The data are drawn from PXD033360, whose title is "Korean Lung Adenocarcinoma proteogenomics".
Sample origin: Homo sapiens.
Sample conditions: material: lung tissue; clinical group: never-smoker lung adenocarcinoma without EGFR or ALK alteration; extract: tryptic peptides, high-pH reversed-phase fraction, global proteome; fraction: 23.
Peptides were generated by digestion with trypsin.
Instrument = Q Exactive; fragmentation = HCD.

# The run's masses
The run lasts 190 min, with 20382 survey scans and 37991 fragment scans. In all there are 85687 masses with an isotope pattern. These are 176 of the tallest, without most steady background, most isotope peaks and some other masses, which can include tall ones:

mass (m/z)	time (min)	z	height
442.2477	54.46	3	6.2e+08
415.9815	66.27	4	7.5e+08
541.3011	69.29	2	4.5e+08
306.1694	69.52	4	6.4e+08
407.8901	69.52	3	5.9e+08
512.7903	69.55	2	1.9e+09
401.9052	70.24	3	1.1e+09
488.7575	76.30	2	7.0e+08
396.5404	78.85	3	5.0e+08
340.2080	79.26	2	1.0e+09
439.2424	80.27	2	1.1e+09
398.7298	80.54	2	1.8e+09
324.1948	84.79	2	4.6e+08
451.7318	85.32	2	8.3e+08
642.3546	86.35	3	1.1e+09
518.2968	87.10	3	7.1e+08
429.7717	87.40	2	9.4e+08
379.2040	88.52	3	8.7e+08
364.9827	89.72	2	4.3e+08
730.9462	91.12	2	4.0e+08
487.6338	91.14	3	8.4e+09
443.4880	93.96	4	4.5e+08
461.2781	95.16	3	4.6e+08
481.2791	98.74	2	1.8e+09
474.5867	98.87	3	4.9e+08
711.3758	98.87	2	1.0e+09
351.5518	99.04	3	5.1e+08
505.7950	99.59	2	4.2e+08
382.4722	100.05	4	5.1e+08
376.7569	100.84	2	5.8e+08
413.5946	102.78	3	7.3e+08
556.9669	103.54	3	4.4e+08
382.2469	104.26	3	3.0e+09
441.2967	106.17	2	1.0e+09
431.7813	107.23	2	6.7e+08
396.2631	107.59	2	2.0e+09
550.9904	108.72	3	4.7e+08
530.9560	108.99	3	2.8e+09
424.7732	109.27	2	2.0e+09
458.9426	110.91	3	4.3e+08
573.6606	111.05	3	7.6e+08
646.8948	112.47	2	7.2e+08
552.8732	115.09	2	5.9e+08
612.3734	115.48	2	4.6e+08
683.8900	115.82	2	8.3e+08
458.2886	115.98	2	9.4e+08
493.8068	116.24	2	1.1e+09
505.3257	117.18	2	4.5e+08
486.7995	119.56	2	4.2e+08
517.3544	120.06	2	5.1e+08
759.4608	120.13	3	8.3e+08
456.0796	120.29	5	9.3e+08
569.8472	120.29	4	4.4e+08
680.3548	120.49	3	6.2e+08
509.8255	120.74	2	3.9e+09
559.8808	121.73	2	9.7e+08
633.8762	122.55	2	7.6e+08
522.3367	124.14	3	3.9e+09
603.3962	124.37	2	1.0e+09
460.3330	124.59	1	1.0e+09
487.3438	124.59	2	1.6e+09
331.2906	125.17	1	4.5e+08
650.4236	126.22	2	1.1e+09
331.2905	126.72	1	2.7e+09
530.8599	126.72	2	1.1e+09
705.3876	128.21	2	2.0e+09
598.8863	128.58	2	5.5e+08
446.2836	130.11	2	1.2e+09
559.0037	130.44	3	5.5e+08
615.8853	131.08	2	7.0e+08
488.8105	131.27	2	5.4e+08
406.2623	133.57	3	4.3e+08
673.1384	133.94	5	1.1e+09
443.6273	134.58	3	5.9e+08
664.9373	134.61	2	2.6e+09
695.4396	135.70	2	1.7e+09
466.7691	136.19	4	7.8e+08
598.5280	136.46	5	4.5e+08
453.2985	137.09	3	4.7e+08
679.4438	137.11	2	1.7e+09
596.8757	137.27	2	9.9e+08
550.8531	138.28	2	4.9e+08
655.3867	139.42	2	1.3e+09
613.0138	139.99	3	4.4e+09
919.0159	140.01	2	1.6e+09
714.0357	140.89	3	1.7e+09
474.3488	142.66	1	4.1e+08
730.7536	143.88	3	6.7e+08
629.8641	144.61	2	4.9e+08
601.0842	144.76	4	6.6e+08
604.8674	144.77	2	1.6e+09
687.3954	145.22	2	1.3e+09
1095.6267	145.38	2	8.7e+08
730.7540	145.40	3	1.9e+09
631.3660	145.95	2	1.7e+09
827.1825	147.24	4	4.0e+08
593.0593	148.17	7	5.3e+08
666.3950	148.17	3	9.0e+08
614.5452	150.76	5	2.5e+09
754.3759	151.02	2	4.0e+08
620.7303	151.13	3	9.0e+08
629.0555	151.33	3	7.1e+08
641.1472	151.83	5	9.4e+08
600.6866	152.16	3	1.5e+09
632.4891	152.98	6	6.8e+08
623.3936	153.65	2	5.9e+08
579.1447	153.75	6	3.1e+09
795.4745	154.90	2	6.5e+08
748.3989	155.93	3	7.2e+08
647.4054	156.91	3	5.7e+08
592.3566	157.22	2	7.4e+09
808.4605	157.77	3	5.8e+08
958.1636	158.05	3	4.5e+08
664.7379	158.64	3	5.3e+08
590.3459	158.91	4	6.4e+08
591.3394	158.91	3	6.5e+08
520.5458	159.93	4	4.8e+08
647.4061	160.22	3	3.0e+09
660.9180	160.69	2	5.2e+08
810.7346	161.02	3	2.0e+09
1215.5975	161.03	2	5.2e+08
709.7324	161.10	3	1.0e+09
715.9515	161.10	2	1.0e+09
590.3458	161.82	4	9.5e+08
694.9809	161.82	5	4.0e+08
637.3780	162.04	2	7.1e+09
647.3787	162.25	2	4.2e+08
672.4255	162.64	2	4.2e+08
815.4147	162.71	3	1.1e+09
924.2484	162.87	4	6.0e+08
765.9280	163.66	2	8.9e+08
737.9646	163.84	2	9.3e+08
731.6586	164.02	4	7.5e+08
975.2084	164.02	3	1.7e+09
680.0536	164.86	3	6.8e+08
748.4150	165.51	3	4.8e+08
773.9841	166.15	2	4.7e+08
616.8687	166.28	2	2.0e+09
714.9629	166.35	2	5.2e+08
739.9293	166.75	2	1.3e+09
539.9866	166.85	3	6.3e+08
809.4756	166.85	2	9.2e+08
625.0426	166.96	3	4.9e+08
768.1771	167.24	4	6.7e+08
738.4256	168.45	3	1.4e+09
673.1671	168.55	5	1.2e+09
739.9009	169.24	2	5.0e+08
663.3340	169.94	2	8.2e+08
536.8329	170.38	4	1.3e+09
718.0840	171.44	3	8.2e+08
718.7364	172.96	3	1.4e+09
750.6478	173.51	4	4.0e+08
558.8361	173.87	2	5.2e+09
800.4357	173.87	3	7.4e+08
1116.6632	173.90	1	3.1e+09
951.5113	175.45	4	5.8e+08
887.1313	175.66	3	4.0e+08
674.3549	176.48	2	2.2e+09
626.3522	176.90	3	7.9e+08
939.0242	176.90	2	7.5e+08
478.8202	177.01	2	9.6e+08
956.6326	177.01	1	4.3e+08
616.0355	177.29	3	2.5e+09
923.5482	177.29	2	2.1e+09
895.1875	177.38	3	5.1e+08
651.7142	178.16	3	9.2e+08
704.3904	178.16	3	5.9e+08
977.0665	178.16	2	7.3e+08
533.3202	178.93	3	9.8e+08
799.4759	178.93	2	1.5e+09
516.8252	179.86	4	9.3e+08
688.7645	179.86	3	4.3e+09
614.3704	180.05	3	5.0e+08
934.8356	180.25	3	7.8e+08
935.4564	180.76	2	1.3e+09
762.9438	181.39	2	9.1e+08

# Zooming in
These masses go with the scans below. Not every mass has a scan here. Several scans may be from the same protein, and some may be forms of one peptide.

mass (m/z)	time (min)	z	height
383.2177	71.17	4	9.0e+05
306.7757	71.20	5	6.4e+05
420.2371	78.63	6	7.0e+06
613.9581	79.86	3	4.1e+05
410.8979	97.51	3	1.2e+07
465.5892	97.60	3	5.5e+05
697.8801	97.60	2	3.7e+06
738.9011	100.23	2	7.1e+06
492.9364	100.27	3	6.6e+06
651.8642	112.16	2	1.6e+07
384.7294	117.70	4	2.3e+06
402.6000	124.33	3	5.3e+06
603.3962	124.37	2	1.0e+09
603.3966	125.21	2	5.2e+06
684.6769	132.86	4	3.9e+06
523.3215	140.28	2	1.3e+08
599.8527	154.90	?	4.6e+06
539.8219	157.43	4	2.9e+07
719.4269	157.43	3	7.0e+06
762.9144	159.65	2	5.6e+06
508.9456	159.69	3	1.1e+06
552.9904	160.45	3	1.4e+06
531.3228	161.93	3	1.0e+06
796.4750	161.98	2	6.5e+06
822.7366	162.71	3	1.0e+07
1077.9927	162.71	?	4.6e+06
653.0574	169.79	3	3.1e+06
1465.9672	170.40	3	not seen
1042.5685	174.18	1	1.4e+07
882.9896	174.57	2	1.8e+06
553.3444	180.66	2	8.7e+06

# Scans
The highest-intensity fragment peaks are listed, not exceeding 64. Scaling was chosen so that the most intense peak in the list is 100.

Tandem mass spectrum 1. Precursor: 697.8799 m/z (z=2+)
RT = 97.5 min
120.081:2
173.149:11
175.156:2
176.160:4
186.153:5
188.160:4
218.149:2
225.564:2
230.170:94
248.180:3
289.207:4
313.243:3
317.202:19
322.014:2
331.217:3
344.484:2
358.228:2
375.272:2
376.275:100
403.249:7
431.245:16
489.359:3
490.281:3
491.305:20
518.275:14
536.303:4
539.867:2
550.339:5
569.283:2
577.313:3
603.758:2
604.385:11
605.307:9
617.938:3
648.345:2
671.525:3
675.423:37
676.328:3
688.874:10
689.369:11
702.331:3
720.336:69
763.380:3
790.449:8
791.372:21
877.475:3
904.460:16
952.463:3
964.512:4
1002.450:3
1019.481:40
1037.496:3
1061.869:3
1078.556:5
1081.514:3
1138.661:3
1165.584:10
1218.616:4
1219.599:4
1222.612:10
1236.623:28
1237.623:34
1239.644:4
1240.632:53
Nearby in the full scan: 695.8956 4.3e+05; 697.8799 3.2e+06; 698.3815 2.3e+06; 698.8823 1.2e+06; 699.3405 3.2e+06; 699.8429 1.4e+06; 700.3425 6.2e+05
Candidates:
1. (tmt)-SNSSDALDK(tmt)	0.99
Protein: Heat shock protein HSP 90-alpha (HSP90AA1, P07900) (or a close relative)
Fragment annotation: 376.275 (y1), 230.170 (cleaved tag), 720.336 (b5), 1019.481 (b8), 675.423 (y4), 791.372 (b6), 491.305 (y2), 317.202 (b1), 904.460 (b7), 431.245 (b2), 518.275 (b3), 689.369 (prec-NH3^2), 604.385 (y3), 688.874 (prec-H2O^2), 605.307 (b4), 790.449 (y5), 403.249 (a2), 1078.556 (y8), 289.207 (a1), 964.512 (y7), 577.313 (a4), 877.475 (y6), 490.281 (a3), 1002.450 (b8-NH3), 763.380 (a6), 702.331 (b5-H2O)

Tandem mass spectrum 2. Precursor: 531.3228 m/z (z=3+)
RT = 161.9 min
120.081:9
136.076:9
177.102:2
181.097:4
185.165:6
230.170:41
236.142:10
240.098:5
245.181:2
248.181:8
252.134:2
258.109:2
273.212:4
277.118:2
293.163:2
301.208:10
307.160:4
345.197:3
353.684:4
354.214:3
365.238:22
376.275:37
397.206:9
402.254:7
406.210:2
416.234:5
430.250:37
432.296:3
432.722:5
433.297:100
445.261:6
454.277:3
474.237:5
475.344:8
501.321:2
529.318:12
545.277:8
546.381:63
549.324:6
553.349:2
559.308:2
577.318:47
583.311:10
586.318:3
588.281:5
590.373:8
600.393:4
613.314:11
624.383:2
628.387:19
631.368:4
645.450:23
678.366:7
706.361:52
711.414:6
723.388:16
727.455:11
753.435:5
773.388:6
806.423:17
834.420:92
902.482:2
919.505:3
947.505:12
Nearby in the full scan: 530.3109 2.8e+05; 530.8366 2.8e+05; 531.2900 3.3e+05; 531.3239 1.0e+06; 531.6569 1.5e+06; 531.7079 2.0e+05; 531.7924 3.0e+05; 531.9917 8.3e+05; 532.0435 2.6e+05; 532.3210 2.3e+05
Candidates:
1. (tmt)-AEFEQIVLGK(tmt)	0.90
Protein: Uridine phosphorylase 1 (UPP1, Q16831)
Fragment annotation: 433.297 (y2), 834.420 (b5), 546.381 (y3), 706.361 (b4), 577.318 (b3), 230.170 (cleaved tag), 430.250 (b2), 376.275 (y1), 645.450 (y4), 806.423 (a5), 947.505 (b6), 301.208 (b1), 120.081 (F immonium), 678.366 (a4), 402.254 (a2), 549.324 (a3), 240.098 (internal EQ-H2O), 273.212 (a1), 919.505 (a6), 258.109 (internal EQ), 277.118 (internal EF), 559.308 (b3-H2O)

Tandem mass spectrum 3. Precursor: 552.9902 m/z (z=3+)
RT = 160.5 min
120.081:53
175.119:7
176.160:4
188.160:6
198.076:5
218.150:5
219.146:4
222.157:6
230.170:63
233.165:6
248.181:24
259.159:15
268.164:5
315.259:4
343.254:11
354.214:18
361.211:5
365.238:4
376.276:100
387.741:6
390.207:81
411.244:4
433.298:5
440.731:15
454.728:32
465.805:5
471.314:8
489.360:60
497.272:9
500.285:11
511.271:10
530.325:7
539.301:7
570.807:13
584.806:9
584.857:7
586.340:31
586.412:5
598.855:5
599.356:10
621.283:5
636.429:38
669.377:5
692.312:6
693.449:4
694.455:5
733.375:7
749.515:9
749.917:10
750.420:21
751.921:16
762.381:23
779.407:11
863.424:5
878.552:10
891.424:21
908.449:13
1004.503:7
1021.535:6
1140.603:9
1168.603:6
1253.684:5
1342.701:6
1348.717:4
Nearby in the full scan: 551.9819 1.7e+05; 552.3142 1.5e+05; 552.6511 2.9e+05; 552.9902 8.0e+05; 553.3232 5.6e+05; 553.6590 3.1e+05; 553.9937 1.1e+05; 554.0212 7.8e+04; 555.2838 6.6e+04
Candidates:
1. (tmt)-MRFDEIFLK(tmt)	0.99
Protein: Epidermal growth factor receptor substrate 15-like 1 (EPS15L1, Q9UBC2)
Fragment annotation: 376.276 (y1), 390.207 (b4^2), 230.170 (cleaved tag), 489.360 (y2), 120.081 (F immonium), 636.429 (y3), 454.728 (b5^2), 762.381 (b4-NH3), 891.424 (b5-NH3), 259.159 (b2^2), 908.449 (b5), 779.407 (b4), 500.285 (b2-NH3), 511.271 (b6^2), 878.552 (y5), 584.806 (b7^2), 749.515 (y4), 1140.603 (a7), 1004.503 (b6-NH3), 1021.535 (b6), 1168.603 (b7), 361.211 (b1)

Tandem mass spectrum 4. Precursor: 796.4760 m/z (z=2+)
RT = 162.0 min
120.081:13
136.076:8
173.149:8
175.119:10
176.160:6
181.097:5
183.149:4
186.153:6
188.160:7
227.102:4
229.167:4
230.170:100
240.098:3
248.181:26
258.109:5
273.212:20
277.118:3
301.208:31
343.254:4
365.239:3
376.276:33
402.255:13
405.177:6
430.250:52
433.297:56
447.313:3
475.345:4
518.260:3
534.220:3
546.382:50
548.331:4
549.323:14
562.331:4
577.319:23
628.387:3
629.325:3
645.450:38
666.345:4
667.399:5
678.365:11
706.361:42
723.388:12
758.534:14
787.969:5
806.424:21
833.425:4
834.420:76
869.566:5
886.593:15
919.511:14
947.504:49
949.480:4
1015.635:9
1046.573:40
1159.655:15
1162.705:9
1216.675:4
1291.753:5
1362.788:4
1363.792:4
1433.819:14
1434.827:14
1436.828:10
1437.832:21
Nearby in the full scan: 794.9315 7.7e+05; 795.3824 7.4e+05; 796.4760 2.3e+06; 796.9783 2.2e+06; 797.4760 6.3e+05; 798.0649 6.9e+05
Same neutral mass as scan 2, at another charge and at about the same time. The peaks in common include scan 2's b3, b4, b5, b6, y1, y2, y3 and y4.
Candidates:
1. (tmt)-AEFEQIVLGK(tmt)	0.99
Protein: Uridine phosphorylase 1 (UPP1, Q16831)
Fragment annotation: 230.170 (cleaved tag), 834.420 (b5), 433.297 (y2), 430.250 (b2), 546.382 (y3), 947.504 (b6), 706.361 (b4), 1046.573 (b7), 645.450 (y4), 376.276 (y1), 301.208 (b1), 577.319 (b3), 806.424 (a5), 273.212 (a1), 1159.655 (b8), 886.593 (y6), 758.534 (y5), 919.511 (a6), 549.323 (a3), 402.255 (a2), 120.081 (F immonium), 678.365 (a4), 1015.635 (y7), 1162.705 (y8), 405.177 (internal FEQ), 1291.753 (y9), 258.109 (internal EQ), 869.566 (y6-NH3), 787.969 (prec-NH3^2), 1216.675 (b9), 518.260 (internal FEQI), 534.220 (internal EFEQ), 240.098 (internal EQ-H2O), 277.118 (internal EF)

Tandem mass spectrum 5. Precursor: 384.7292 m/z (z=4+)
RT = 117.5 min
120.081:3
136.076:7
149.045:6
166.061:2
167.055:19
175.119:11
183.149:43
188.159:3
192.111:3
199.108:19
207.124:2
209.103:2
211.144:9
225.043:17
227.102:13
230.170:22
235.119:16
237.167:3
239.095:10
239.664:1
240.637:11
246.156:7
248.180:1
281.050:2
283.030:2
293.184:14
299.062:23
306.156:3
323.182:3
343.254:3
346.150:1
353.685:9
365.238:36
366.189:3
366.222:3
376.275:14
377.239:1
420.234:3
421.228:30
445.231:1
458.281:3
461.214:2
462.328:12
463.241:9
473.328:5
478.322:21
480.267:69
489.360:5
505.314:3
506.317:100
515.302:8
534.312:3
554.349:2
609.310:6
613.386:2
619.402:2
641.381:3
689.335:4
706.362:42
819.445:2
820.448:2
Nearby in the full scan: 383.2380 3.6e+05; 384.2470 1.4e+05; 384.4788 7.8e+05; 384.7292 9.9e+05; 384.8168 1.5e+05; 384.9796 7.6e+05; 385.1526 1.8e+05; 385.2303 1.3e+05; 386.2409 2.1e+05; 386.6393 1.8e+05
Candidates:
1. (tmt)-IYIPLPEPHAR with an M+1 precursor	0.99
Protein: Vacuolar protein sorting-associated protein 4B (VPS4B, O75351)
Fragment annotation: 506.317 (b2), 480.267 (y4), 183.149 (internal IP-CO), 706.362 (y6), 230.170 (cleaved tag), 478.322 (a2), 199.108 (internal PE-CO), 235.119 (internal PH), 227.102 (internal PE), 175.119 (y1), 240.637 (y4^2), 211.144 (internal IP), 353.685 (y6^2), 463.241 (y4-NH3), 246.156 (y2), 136.076 (Y immonium), 609.310 (y5), 689.335 (y6-NH3), 366.189 (y3-NH3), 192.111 (y3^2), 343.254 (b1), 306.156 (internal PHA), 209.103 (internal HA), 207.124 (internal PH-CO), 820.448 (y7 isotope), 619.402 (b3), 819.445 (y7), 461.214 (internal PEPH)

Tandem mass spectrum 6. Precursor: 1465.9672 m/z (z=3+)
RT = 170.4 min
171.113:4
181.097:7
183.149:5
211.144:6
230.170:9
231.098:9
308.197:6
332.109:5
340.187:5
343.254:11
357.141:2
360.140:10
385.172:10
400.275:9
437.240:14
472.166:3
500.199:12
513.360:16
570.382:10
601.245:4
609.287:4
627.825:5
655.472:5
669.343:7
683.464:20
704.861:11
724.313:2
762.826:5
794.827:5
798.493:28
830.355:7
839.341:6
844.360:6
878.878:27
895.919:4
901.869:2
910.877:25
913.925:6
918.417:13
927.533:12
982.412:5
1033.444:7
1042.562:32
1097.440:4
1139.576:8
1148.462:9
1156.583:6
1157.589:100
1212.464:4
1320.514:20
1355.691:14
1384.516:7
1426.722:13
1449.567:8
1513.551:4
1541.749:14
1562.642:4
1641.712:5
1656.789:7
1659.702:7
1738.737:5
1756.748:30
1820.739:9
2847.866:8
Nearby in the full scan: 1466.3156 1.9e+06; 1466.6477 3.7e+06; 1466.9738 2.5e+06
Candidates:
1. (tmt)-LGLGIDEDDPTADDTSAAVTEEMPPLEGDDDTSRM(ox)EEVD	0.90
Protein: Heat shock protein HSP 90-alpha (HSP90AA1, P07900)
Fragment annotation: 1157.589 (b9), 1042.562 (b8), 1756.748 (y16-CH4SO), 798.493 (b6), 878.878 (y16-CH4SO^2), 910.877 (y16^2), 1320.514 (y12-CH4SO), 683.464 (b5), 513.360 (b3), 437.240 (internal PPLE), 1355.691 (b11), 1541.749 (b13), 1426.722 (b12), 918.417 (y8-CH4SO), 500.199 (internal PTADD), 927.533 (b7), 343.254 (b1), 570.382 (b4), 385.172 (internal DPTA), 360.140 (internal TEE), 1148.462 (y10-CH4SO), 1820.739 (y16), 230.170 (cleaved tag), 231.098 (internal TE), 400.275 (b2), 1449.567 (y13-CH4SO), 1139.576 (b9-H2O), 1659.702 (y15-CH4SO), 1656.789 (b14), 1384.516 (y12), 1033.444 (y9-CH4SO), 308.197 (internal PPL), 211.144 (internal PL), 183.149 (internal PL-CO), 982.412 (y8), 332.109 (internal DDT), 340.187 (internal PLE), 655.472 (a5), 1212.464 (y10), 609.287 (internal PPLEGD), 1097.440 (y9), 1562.642 (y29-H2O^2), 1513.551 (y13), 171.113 (internal GL), 601.245 (internal PTADDT), 901.869 (y16-H2O^2)

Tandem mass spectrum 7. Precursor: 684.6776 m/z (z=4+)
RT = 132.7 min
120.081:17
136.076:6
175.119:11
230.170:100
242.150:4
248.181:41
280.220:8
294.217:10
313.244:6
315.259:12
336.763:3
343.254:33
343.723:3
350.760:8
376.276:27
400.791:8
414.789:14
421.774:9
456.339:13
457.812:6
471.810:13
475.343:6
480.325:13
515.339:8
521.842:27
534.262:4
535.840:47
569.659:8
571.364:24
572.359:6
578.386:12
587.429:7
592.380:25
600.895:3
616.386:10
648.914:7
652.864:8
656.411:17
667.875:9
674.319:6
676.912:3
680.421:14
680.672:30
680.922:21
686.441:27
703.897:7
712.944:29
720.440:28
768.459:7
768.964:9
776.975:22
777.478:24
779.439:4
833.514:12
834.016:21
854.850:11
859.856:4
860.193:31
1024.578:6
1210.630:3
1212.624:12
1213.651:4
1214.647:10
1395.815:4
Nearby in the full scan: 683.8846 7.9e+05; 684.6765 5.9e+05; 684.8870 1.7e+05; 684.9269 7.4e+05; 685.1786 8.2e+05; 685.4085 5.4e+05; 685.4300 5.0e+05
Candidates:
1. (tmt)-K(tmt)LQNQLQGAIVIERPNVK(tmt)	0.99
Protein: Vacuolar protein sorting-associated protein 4B (VPS4B, O75351)
Fragment annotation: 230.170 (cleaved tag), 535.840 (b5^2), 680.672 (prec-NH3^4 isotope), 712.944 (y11^2), 720.440 (b9^2), 376.276 (y1), 686.441 (y4), 592.380 (b6^2), 777.478 (b10^2 isotope), 776.975 (b10^2), 834.016 (y13^2 isotope), 680.922 (prec-NH3^4 2nd isotope), 656.411 (b7^2), 680.421 (prec-NH3^4), 414.789 (b3^2), 471.810 (b4^2), 833.514 (y13^2), 294.217 (b1^2), 421.774 (y5^2), 350.760 (b2^2), 587.429 (b1), 648.914 (y9^2), 572.359 (y3-NH3), 475.343 (y2), 242.150 (internal GAI), 343.723 (y4^2)

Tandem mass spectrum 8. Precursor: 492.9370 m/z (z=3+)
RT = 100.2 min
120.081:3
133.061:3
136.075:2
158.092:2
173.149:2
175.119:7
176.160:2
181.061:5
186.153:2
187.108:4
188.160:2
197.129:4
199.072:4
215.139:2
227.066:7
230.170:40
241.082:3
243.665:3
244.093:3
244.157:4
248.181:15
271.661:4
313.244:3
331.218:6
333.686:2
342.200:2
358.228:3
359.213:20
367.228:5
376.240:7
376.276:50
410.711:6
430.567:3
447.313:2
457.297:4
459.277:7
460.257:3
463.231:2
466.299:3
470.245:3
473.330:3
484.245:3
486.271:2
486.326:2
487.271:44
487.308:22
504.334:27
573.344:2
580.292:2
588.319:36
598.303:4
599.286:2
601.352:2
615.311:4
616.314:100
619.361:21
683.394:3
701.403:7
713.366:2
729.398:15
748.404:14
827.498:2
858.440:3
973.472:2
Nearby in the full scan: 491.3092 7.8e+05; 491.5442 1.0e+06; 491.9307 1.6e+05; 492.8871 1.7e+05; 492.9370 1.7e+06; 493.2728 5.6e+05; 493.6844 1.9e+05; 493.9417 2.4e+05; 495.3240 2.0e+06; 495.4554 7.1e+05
Candidates:
1. (tmt)-EQEIEDQK(tmt)	0.99
Protein: Serine palmitoyltransferase 1 (SPTLC1, O15269)
Fragment annotation: 616.314 (b3), 376.276 (y1), 487.271 (b2), 230.170 (cleaved tag), 588.319 (a3), 504.334 (y2), 487.308 (y2-NH3), 619.361 (y3), 359.213 (b1), 729.398 (b4), 748.404 (y4), 459.277 (a2), 701.403 (a4), 331.218 (a1), 244.157 (y2-NH3^2), 598.303 (b3-H2O), 858.440 (b5), 470.245 (b2-NH3), 244.093 (internal DQ), 486.326 (y2-H2O), 599.286 (b3-NH3), 973.472 (b6), 601.352 (y3-H2O)

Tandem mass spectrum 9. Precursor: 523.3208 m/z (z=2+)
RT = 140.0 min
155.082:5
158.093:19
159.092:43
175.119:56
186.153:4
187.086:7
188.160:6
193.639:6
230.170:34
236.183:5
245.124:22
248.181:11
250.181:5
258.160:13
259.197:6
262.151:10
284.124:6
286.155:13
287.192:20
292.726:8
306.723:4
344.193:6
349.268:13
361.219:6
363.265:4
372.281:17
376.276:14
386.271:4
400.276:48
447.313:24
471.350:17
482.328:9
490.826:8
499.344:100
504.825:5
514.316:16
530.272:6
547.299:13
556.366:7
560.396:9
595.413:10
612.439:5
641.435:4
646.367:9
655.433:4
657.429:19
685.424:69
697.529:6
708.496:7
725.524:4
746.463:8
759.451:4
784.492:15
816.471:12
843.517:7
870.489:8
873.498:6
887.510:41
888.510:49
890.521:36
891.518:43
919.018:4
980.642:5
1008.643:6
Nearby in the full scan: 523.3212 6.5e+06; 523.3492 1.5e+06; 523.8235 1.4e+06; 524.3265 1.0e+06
Candidates:
1. (tmt)-GLVWVSR	0.99
Protein: Immunoglobulin heavy variable 3-74 (IGHV3-74, A0A0B4J1X5)
Fragment annotation: 499.344 (b3), 685.424 (b4), 175.119 (y1), 400.276 (b2), 159.092 (W immonium), 230.170 (cleaved tag), 245.124 (y2-NH3), 287.192 (b1), 657.429 (a4), 158.093 (y1-NH3), 471.350 (a3), 372.281 (a2), 514.316 (prec-H2O^2), 784.492 (b5), 258.160 (internal VW-CO), 547.299 (y4), 286.155 (internal VW), 262.151 (y2), 646.367 (y5), 259.197 (a1), 344.193 (y3-NH3), 361.219 (y3), 530.272 (y4-NH3), 759.451 (y6)

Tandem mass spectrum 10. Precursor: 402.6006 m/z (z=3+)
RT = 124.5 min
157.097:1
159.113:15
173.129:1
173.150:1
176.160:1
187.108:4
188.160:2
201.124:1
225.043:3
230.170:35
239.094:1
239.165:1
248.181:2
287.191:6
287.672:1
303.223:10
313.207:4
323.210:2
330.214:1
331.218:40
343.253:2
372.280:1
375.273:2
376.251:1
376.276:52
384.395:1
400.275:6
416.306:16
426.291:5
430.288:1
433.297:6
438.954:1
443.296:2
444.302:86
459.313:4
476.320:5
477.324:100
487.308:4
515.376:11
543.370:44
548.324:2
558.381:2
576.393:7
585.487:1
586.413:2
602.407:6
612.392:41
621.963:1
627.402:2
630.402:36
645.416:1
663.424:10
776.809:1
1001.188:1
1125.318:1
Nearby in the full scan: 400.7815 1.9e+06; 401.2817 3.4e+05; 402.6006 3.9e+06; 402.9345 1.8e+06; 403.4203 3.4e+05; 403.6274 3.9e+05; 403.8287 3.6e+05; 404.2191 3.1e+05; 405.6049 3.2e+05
Candidates:
1. (tmt)-TLVSVTK(tmt)	0.98
Protein: Heat shock protein HSP 90-alpha (HSP90AA1, P07900) (or a close relative)
Fragment annotation: 477.324 (y2), 444.302 (b2), 376.276 (y1), 543.370 (b3), 612.392 (b4-H2O), 331.218 (b1), 630.402 (b4), 230.170 (cleaved tag), 416.306 (a2), 159.113 (internal VS-CO), 515.376 (a3), 303.223 (a1), 663.424 (y4), 576.393 (y3), 602.407 (a4), 426.291 (b2-H2O), 459.313 (y2-H2O), 187.108 (internal VS), 558.381 (y3-H2O), 323.210 (y4-H2O^2), 645.416 (y4-H2O), 239.165 (y2^2), 201.124 (internal VT), 173.129 (internal VT-CO)

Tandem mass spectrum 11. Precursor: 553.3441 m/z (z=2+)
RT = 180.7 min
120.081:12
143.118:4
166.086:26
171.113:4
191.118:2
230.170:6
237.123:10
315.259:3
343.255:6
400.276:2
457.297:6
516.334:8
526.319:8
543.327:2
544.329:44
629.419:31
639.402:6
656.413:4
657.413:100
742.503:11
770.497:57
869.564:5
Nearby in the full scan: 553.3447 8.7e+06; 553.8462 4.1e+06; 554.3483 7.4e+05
Candidates:
1. (tmt)-LGGSLIVAF	0.99
Protein: Destrin (DSTN, P60981)
Fragment annotation: 657.413 (b5), 770.497 (b6), 544.329 (b4), 629.419 (a5), 166.086 (y1), 120.081 (F immonium), 742.503 (a6), 237.123 (y2), 526.319 (b4-H2O), 516.334 (a4), 343.255 (b1), 639.402 (b5-H2O), 457.297 (b3), 230.170 (cleaved tag), 869.564 (b7), 171.113 (internal VA), 143.118 (internal VA-CO), 315.259 (a1), 400.276 (b2)

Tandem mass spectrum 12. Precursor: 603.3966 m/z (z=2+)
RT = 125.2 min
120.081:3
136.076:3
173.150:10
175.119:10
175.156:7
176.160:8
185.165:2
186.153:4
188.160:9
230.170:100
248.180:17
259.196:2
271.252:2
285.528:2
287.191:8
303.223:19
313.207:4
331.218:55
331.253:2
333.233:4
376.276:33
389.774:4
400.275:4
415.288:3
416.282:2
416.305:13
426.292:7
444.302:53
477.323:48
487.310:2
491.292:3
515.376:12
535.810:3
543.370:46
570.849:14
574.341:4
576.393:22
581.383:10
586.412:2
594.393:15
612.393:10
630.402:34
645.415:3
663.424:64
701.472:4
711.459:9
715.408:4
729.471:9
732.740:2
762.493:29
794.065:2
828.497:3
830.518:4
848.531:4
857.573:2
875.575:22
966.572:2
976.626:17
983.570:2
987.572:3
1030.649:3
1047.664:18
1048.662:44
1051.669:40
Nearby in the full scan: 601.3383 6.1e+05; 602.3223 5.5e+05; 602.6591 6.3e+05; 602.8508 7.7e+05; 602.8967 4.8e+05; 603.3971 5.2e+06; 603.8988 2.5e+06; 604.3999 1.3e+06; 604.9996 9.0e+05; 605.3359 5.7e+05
The same neutral mass as scan 10, in a different charge state. Shared peaks include scan 10's b1, b2, b3, b4, y1, y2, y3 and y4.
Candidates:
1. (tmt)-TLVSVTK(tmt)	0.99
Protein: Heat shock protein HSP 90-alpha (HSP90AA1, P07900) (or a close relative)
Fragment annotation: 230.170 (cleaved tag), 663.424 (y4), 331.218 (b1), 444.302 (b2), 477.323 (y2), 543.370 (b3), 630.402 (b4), 376.276 (y1), 762.493 (y5), 875.575 (y6), 576.393 (y3), 303.223 (a1), 594.393 (prec-H2O^2), 416.305 (a2), 515.376 (a3), 612.393 (b4-H2O), 729.471 (b5), 711.459 (b5-H2O), 426.292 (b2-H2O), 830.518 (b6), 701.472 (a5), 645.415 (y4-H2O), 857.573 (y6-H2O)

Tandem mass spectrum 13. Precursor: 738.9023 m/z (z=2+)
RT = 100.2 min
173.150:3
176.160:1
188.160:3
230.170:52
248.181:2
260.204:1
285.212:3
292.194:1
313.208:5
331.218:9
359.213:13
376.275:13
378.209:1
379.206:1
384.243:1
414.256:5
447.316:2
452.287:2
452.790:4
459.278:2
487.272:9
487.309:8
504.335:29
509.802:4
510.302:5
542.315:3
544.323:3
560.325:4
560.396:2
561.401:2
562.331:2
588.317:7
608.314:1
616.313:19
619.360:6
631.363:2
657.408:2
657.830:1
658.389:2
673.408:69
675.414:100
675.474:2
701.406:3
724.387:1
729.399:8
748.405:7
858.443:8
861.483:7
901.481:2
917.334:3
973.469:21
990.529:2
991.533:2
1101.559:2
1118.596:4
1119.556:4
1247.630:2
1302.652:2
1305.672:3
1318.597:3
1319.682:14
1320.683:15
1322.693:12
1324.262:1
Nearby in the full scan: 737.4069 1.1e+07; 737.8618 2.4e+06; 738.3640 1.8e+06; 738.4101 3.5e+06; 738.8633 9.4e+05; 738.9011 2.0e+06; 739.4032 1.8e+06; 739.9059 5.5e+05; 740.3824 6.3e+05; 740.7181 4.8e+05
Same neutral mass as scan 8, in a different charge state and at about the same time. The peaks in common include that scan's b3, b4, b5, b6, y1, y2, y3 and y4.
Candidates:
1. (tmt)-EQEIEDQK(tmt)	0.99
Protein: Serine palmitoyltransferase 1 (SPTLC1, O15269)
Fragment annotation: 230.170 (cleaved tag), 504.335 (y2), 973.469 (b6), 616.313 (b3), 376.275 (y1), 359.213 (b1), 487.272 (b2), 331.218 (a1), 487.309 (y2-NH3), 729.399 (b4), 858.443 (b5), 861.483 (y5), 588.317 (a3), 748.405 (y4), 619.360 (y3), 1118.596 (y7), 701.406 (a4), 1101.559 (y7-NH3), 991.533 (y6 isotope), 990.529 (y6), 459.278 (a2)

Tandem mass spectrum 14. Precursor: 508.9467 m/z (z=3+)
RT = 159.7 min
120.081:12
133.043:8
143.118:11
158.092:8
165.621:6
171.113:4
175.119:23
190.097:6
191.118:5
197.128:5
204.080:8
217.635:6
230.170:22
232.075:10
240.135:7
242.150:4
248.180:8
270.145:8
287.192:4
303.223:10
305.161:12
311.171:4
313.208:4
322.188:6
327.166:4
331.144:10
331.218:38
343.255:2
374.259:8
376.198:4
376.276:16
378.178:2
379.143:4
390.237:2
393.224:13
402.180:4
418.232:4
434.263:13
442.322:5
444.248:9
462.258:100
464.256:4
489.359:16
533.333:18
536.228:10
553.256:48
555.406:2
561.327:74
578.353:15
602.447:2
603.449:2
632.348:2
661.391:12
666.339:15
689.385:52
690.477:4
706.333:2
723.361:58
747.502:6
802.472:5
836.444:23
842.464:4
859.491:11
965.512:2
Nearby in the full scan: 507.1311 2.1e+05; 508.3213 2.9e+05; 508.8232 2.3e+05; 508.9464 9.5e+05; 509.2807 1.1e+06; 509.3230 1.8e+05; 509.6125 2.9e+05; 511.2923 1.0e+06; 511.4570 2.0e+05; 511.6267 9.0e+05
Candidates:
1. (tmt)-TMVQLGIC(cam)AFR	0.99
Protein: Eukaryotic translation initiation factor 3 subunit C-like protein (EIF3CL, B5ME19) (or a close relative)
Fragment annotation: 462.258 (b2), 561.327 (b3), 723.361 (y6), 689.385 (b4), 553.256 (y4), 331.218 (b1), 836.444 (y7), 175.119 (y1), 230.170 (cleaved tag), 533.333 (a3), 666.339 (y5), 393.224 (y3), 434.263 (a2), 120.081 (F immonium), 661.391 (a4), 305.161 (y2-NH3), 859.491 (b6), 143.118 (internal LG-CO), 331.144 (internal GIC(cam)), 536.228 (y4-NH3), 303.223 (a1), 232.075 (internal C(cam)A), 444.248 (b2-H2O), 158.092 (y1-NH3), 133.043 (C(cam) immonium), 204.080 (internal C(cam)A-CO), 322.188 (y2), 802.472 (b5), 842.464 (b6-NH3), 379.143 (internal C(cam)AF), 242.150 (internal QL), 376.198 (y3-NH3), 171.113 (internal LG), 402.180 (internal GIC(cam)A), 706.333 (y6-NH3)

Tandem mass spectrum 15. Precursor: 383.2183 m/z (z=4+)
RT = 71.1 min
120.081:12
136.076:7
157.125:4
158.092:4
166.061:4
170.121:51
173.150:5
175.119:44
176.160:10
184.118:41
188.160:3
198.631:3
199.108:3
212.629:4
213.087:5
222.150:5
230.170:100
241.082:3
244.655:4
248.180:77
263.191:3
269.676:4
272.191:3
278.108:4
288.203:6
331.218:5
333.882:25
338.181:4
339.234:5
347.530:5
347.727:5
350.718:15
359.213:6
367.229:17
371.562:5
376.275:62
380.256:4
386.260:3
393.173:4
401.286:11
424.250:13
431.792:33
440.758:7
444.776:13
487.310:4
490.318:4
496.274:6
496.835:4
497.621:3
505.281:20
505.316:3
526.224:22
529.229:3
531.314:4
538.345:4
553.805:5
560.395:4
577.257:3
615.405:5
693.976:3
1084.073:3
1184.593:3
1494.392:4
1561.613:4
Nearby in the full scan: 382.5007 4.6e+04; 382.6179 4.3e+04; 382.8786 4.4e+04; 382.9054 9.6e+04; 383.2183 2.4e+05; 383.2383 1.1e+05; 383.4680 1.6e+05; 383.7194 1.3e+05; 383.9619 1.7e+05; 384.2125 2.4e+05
Candidates:
1. (tmt)-HGPEADRHLLR	0.99
Protein: CCR4-NOT transcription complex subunit 1 (CNOT1, A5YKK6)
Fragment annotation: 230.170 (cleaved tag), 175.119 (y1), 184.118 (b1^2), 505.281 (y8^2), 367.229 (b1), 424.250 (b2), 401.286 (y3), 440.758 (y7^2), 288.203 (y2), 496.274 (y8-H2O^2), 339.234 (a1), 553.805 (y9^2), 347.727 (y5^2), 538.345 (y4), 158.092 (y1-NH3), 269.676 (y4^2), 212.629 (b2^2)

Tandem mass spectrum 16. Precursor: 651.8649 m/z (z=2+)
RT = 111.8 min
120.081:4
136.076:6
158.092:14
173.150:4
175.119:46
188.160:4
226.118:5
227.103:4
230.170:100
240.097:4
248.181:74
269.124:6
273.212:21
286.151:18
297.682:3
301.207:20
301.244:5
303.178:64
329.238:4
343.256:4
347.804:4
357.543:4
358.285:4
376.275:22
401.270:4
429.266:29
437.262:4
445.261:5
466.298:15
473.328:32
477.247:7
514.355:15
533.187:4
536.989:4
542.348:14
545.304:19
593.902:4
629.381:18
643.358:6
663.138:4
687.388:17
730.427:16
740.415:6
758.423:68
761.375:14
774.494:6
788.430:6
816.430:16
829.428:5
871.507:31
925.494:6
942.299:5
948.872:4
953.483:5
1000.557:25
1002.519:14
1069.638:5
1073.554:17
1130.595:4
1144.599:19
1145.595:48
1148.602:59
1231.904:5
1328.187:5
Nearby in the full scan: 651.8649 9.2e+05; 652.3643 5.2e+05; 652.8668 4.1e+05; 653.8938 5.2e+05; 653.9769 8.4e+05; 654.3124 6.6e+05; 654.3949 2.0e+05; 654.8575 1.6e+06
Candidates:
1. (tmt)-AQLSEIEQR	0.99
Protein: Syntaxin-19 (STX19, Q8N4C7)
Fragment annotation: 230.170 (cleaved tag), 758.423 (b5), 303.178 (y2), 175.119 (y1), 871.507 (b6), 429.266 (b2), 1000.557 (b7), 273.212 (a1), 301.207 (b1), 545.304 (y4), 629.381 (b4), 286.151 (y2-NH3), 730.427 (a5), 514.355 (a3), 542.348 (b3), 1002.519 (y8), 761.375 (y6), 158.092 (y1-NH3), 740.415 (b5-H2O), 401.270 (a2)

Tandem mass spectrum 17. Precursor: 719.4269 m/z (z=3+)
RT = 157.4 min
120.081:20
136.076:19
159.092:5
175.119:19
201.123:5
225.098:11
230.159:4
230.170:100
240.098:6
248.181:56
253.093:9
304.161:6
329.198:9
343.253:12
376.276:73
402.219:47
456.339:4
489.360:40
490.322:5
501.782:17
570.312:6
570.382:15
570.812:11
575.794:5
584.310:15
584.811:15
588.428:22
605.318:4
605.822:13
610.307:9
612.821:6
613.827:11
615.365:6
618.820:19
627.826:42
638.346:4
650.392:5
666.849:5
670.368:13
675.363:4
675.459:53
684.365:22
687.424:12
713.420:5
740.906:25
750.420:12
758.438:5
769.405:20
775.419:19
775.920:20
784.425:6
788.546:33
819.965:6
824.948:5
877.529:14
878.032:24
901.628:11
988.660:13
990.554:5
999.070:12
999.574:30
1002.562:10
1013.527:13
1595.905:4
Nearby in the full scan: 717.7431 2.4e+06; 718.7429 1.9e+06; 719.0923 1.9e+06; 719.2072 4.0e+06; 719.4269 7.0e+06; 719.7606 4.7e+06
Candidates:
1. (tmt)-GDVREPFHSILSVLK(tmt) with an M+1 precursor	0.99
Protein: NAD(P)H-hydrate epimerase (NAXE, Q8NCW5)
Fragment annotation: 230.170 (cleaved tag), 376.276 (y1), 675.459 (y4), 402.219 (b2), 627.826 (b9^2), 489.360 (y2), 788.546 (y5), 740.906 (b11^2), 878.032 (y13^2 isotope), 588.428 (y3), 684.365 (b10^2), 775.920 (b12-H2O^2 isotope), 769.405 (b5-NH3), 120.081 (F immonium), 618.820 (b9-H2O^2), 775.419 (b12-H2O^2), 584.811 (b8^2 isotope), 584.310 (b8^2), 877.529 (y13^2), 988.660 (y7), 1013.527 (b7-NH3), 225.098 (internal HS), 901.628 (y6), 329.198 (b4^2), 784.425 (b12^2), 824.948 (b13-H2O^2), 201.123 (internal SI), 713.420 (prec-NH3^3), 575.794 (b8-NH3^2), 675.363 (b10-H2O^2)

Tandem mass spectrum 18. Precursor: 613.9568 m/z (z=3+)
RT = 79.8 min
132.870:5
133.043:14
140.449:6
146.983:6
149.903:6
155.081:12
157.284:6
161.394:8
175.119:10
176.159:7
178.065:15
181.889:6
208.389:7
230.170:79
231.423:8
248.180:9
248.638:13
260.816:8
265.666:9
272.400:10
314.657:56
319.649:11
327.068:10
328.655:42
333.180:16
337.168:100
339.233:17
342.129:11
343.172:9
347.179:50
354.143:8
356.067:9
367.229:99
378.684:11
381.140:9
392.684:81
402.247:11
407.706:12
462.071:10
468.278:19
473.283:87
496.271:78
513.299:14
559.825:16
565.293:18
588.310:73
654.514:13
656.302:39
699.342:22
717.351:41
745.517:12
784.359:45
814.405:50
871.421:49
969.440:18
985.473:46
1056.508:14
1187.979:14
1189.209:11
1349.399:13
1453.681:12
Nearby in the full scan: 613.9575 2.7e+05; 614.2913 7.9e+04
Candidates:
1. (tmt)-HEC(cam)QANGPEDLNRA	0.99
Protein: Destrin (DSTN, P60981)
Fragment annotation: 367.229 (b1), 473.283 (y4), 392.684 (b4^2), 230.170 (cleaved tag), 496.271 (b2), 588.310 (y5), 814.405 (y7), 871.421 (y8), 985.473 (y9), 784.359 (b4), 328.655 (b3^2), 717.351 (y6), 656.302 (b3), 699.342 (y6-H2O), 468.278 (a2), 969.440 (b6), 339.233 (a1), 133.043 (C(cam) immonium), 1056.508 (y10), 248.638 (b2^2), 407.706 (y7^2), 155.081 (internal GP), 319.649 (b3-H2O^2), 342.129 (internal PED), 343.172 (y3-NH3)

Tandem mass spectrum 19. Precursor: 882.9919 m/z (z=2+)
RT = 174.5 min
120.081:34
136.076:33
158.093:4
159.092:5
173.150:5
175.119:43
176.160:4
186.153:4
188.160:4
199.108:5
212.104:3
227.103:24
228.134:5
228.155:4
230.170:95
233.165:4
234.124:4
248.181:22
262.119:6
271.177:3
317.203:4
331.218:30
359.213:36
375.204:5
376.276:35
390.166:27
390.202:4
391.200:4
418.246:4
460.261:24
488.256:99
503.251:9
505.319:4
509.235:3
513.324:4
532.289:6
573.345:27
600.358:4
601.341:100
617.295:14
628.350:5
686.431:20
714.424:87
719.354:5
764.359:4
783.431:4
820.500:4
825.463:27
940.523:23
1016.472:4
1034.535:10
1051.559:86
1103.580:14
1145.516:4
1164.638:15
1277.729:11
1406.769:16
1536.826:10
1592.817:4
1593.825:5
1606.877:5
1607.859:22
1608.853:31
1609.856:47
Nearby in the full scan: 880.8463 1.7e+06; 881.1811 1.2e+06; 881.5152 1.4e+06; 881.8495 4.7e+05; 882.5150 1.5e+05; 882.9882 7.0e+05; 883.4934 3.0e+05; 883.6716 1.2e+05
Candidates:
1. (tmt)-EELIPEYLNFIR	0.99
Protein: Heat shock protein HSP 90-alpha (HSP90AA1, P07900) (or a close relative)
Fragment annotation: 601.341 (b3), 488.256 (b2), 230.170 (cleaved tag), 714.424 (b4), 1051.559 (y8), 175.119 (y1), 359.213 (b1), 120.081 (F immonium), 136.076 (Y immonium), 331.218 (a1), 825.463 (y6), 390.166 (internal PEY), 573.345 (a3), 460.261 (a2), 227.103 (internal PE), 940.523 (b6), 686.431 (a4), 1406.769 (y11), 1164.638 (y9), 1103.580 (b7), 617.295 (internal PEYLN), 1277.729 (y10), 1034.535 (y8-NH3), 503.251 (internal IPEY), 262.119 (internal NF), 532.289 (y4-NH3), 199.108 (internal PE-CO), 375.204 (internal LNF), 228.134 (internal LN), 158.093 (y1-NH3), 391.200 (internal YLN), 418.246 (y3-NH3), 764.359 (internal PEYLNF), 234.124 (internal NF-CO), 271.177 (y2-NH3)

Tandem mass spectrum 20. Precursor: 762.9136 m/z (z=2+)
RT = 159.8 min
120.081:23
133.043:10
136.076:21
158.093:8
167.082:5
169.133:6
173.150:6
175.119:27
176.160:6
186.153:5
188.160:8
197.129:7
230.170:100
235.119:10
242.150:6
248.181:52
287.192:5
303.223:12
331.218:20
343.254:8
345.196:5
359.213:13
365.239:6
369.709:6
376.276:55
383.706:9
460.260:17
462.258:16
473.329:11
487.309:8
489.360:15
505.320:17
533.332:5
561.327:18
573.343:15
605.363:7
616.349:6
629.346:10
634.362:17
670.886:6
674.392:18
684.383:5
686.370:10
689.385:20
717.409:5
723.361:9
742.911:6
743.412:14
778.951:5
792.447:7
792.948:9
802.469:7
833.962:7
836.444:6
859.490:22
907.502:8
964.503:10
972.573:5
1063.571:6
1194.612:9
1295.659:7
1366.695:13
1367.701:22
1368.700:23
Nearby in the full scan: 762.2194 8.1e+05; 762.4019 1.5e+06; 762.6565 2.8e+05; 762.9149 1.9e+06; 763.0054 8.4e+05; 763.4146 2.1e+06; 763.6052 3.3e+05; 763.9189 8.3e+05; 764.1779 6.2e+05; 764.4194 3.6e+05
Same neutral mass as scan 14, at another charge and at about the same time. Shared peaks include scan 14's b2, b3, b4, b5, b6, y1, y6 and y7.
Candidates:
1. (tmt)-TMVQLGIC(cam)AFR	0.99
Protein: Eukaryotic translation initiation factor 3 subunit C-like protein (EIF3CL, B5ME19) (or a close relative)
Fragment annotation: 230.170 (cleaved tag), 175.119 (y1), 120.081 (F immonium), 859.490 (b6), 331.218 (b1), 689.385 (b4), 561.327 (b3), 462.258 (b2), 303.223 (a1), 964.503 (y8), 133.043 (C(cam) immonium), 1194.612 (y10), 723.361 (y6), 158.093 (y1-NH3), 802.469 (b5), 836.444 (y7), 1063.571 (y9), 533.332 (a3), 972.573 (b7)

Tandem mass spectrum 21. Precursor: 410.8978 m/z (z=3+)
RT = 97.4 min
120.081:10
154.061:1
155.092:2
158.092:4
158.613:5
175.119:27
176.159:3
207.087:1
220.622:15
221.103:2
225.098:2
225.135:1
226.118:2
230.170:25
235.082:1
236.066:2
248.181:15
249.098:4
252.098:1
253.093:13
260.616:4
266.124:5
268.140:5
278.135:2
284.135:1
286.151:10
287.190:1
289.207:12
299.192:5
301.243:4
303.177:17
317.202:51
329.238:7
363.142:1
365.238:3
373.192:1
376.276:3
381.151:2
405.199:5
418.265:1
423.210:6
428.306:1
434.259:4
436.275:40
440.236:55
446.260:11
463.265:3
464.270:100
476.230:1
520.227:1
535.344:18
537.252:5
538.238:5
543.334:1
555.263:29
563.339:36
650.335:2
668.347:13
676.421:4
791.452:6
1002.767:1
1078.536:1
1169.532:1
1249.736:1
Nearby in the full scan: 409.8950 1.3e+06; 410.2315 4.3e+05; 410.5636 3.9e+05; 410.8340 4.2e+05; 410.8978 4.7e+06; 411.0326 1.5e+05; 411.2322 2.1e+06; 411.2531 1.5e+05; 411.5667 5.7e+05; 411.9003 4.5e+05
Candidates:
1. (tmt)-SFVIDHQR	0.99
Protein: Serine palmitoyltransferase 1 (SPTLC1, O15269)
Fragment annotation: 464.270 (b2), 440.236 (y3), 317.202 (b1), 436.275 (a2), 563.339 (b3), 555.263 (y4), 175.119 (y1), 230.170 (cleaved tag), 535.344 (a3), 303.177 (y2), 220.622 (y3^2), 253.093 (internal DH), 668.347 (y5), 289.207 (a1), 446.260 (b2-H2O), 286.151 (y2-NH3), 120.081 (F immonium), 791.452 (b5), 423.210 (y3-NH3), 266.124 (internal HQ), 537.252 (y4-H2O), 538.238 (y4-NH3), 158.092 (y1-NH3), 676.421 (b4), 225.098 (internal DH-CO), 650.335 (y5-H2O), 381.151 (internal DHQ), 278.135 (y4^2)

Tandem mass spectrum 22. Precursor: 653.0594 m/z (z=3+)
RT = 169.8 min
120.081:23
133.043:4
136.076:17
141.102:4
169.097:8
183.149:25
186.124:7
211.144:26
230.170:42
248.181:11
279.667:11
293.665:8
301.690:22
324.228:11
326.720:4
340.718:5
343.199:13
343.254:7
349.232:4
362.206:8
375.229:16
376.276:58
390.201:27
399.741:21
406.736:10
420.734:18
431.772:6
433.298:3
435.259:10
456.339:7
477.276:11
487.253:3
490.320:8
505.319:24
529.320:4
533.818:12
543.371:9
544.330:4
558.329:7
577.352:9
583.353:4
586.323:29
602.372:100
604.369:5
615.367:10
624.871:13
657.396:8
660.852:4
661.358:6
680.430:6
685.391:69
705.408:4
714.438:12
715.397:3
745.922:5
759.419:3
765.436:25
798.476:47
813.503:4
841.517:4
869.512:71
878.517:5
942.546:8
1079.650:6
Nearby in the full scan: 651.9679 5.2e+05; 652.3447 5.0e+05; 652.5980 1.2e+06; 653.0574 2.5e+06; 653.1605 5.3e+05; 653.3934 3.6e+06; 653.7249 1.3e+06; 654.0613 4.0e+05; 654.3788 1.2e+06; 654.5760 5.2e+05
Candidates:
1. (tmt)-C(cam)PVVLAPLLYPEK(tmt)	0.99
Protein: CCR4-NOT transcription complex subunit 1 (CNOT1, A5YKK6)
Fragment annotation: 602.372 (y3), 869.512 (b6), 685.391 (b4), 376.276 (y1), 798.476 (b5), 230.170 (cleaved tag), 586.323 (b3), 390.201 (b1), 211.144 (internal PL), 183.149 (internal PL-CO), 765.436 (y4), 505.319 (y2), 301.690 (y3^2), 136.076 (Y immonium), 324.228 (internal PLL), 657.396 (a4), 362.206 (a1), 169.097 (internal AP), 558.329 (a3), 1079.650 (b8), 878.517 (y5), 141.102 (internal AP-CO), 133.043 (C(cam) immonium), 841.517 (a6), 487.253 (b2)

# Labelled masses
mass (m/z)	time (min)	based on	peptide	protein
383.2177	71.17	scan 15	(tmt)-HGPEADRHLLR	CNOT1
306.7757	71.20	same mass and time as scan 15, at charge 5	(tmt)-HGPEADRHLLR	CNOT1
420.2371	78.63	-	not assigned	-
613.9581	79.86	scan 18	(tmt)-HEC(cam)QANGPEDLNRA	DSTN
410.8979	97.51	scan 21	(tmt)-SFVIDHQR	SPTLC1
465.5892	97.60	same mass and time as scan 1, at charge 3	(tmt)-SNSSDALDK(tmt)	HSP90AA1 (or a close relative)
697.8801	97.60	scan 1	(tmt)-SNSSDALDK(tmt)	HSP90AA1 (or a close relative)
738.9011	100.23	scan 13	(tmt)-EQEIEDQK(tmt)	SPTLC1
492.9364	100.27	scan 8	(tmt)-EQEIEDQK(tmt)	SPTLC1
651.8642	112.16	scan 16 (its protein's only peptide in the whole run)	(tmt)-AQLSEIEQR	STX19 (rests on one peptide)
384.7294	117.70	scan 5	(tmt)-IYIPLPEPHAR with an M+1 precursor	VPS4B
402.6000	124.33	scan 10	(tmt)-TLVSVTK(tmt)	HSP90AA1 (or a close relative)
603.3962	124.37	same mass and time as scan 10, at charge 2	(tmt)-TLVSVTK(tmt)	HSP90AA1 (or a close relative)
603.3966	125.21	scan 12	(tmt)-TLVSVTK(tmt)	HSP90AA1 (or a close relative)
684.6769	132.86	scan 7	(tmt)-K(tmt)LQNQLQGAIVIERPNVK(tmt)	VPS4B
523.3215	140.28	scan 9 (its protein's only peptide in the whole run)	(tmt)-GLVWVSR	IGHV3-74 (rests on one peptide)
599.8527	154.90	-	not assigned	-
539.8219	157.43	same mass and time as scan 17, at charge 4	(tmt)-GDVREPFHSILSVLK(tmt) with an M+1 precursor	NAXE
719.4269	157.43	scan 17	(tmt)-GDVREPFHSILSVLK(tmt) with an M+1 precursor	NAXE
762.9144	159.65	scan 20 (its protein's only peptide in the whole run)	(tmt)-TMVQLGIC(cam)AFR	EIF3CL (or a close relative) (rests on one peptide)
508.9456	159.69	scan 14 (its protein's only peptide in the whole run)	(tmt)-TMVQLGIC(cam)AFR	EIF3CL (or a close relative) (rests on one peptide)
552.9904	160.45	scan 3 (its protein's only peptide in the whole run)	(tmt)-MRFDEIFLK(tmt)	EPS15L1 (rests on one peptide)
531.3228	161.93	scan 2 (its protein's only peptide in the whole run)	(tmt)-AEFEQIVLGK(tmt)	UPP1 (rests on one peptide)
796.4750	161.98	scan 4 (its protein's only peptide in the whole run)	(tmt)-AEFEQIVLGK(tmt)	UPP1 (rests on one peptide)
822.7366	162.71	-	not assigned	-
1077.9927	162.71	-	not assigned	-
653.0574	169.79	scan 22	(tmt)-C(cam)PVVLAPLLYPEK(tmt)	CNOT1
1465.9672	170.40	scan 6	(tmt)-LGLGIDEDDPTADDTSAAVTEEMPPLEGDDDTSRM(ox)EEVD	HSP90AA1
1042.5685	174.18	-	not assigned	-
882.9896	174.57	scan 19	(tmt)-EELIPEYLNFIR	HSP90AA1 (or a close relative)
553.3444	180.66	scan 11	(tmt)-LGGSLIVAF	DSTN

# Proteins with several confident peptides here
- Scans 1, 6, 10, 12 and 19: 4 peptides of Heat shock protein HSP 90-alpha (HSP90AA1, P07900). These scans cover residues 50-58, 375-386, 540-546 and 694-732 of its 732 residues. 3 of the peptides could also come from a close relative.
- Scans 5 and 7: 2 peptides of Vacuolar protein sorting-associated protein 4B (VPS4B, O75351). These scans cover residues 115-132 and 296-306 of its 444 residues.
- Scans 8, 13 and 21: 2 peptides of Serine palmitoyltransferase 1 (SPTLC1, O15269). These scans cover residues 223-230 and 322-329 of its 473 residues.
- Scans 11 and 18: 2 peptides of Destrin (DSTN, P60981). These scans cover residues 133-146 and 152-160 of its 165 residues.
- Scans 15 and 22: 2 peptides of CCR4-NOT transcription complex subunit 1 (CNOT1, A5YKK6). These scans cover residues 39-49 and 219-231 of its 2376 residues.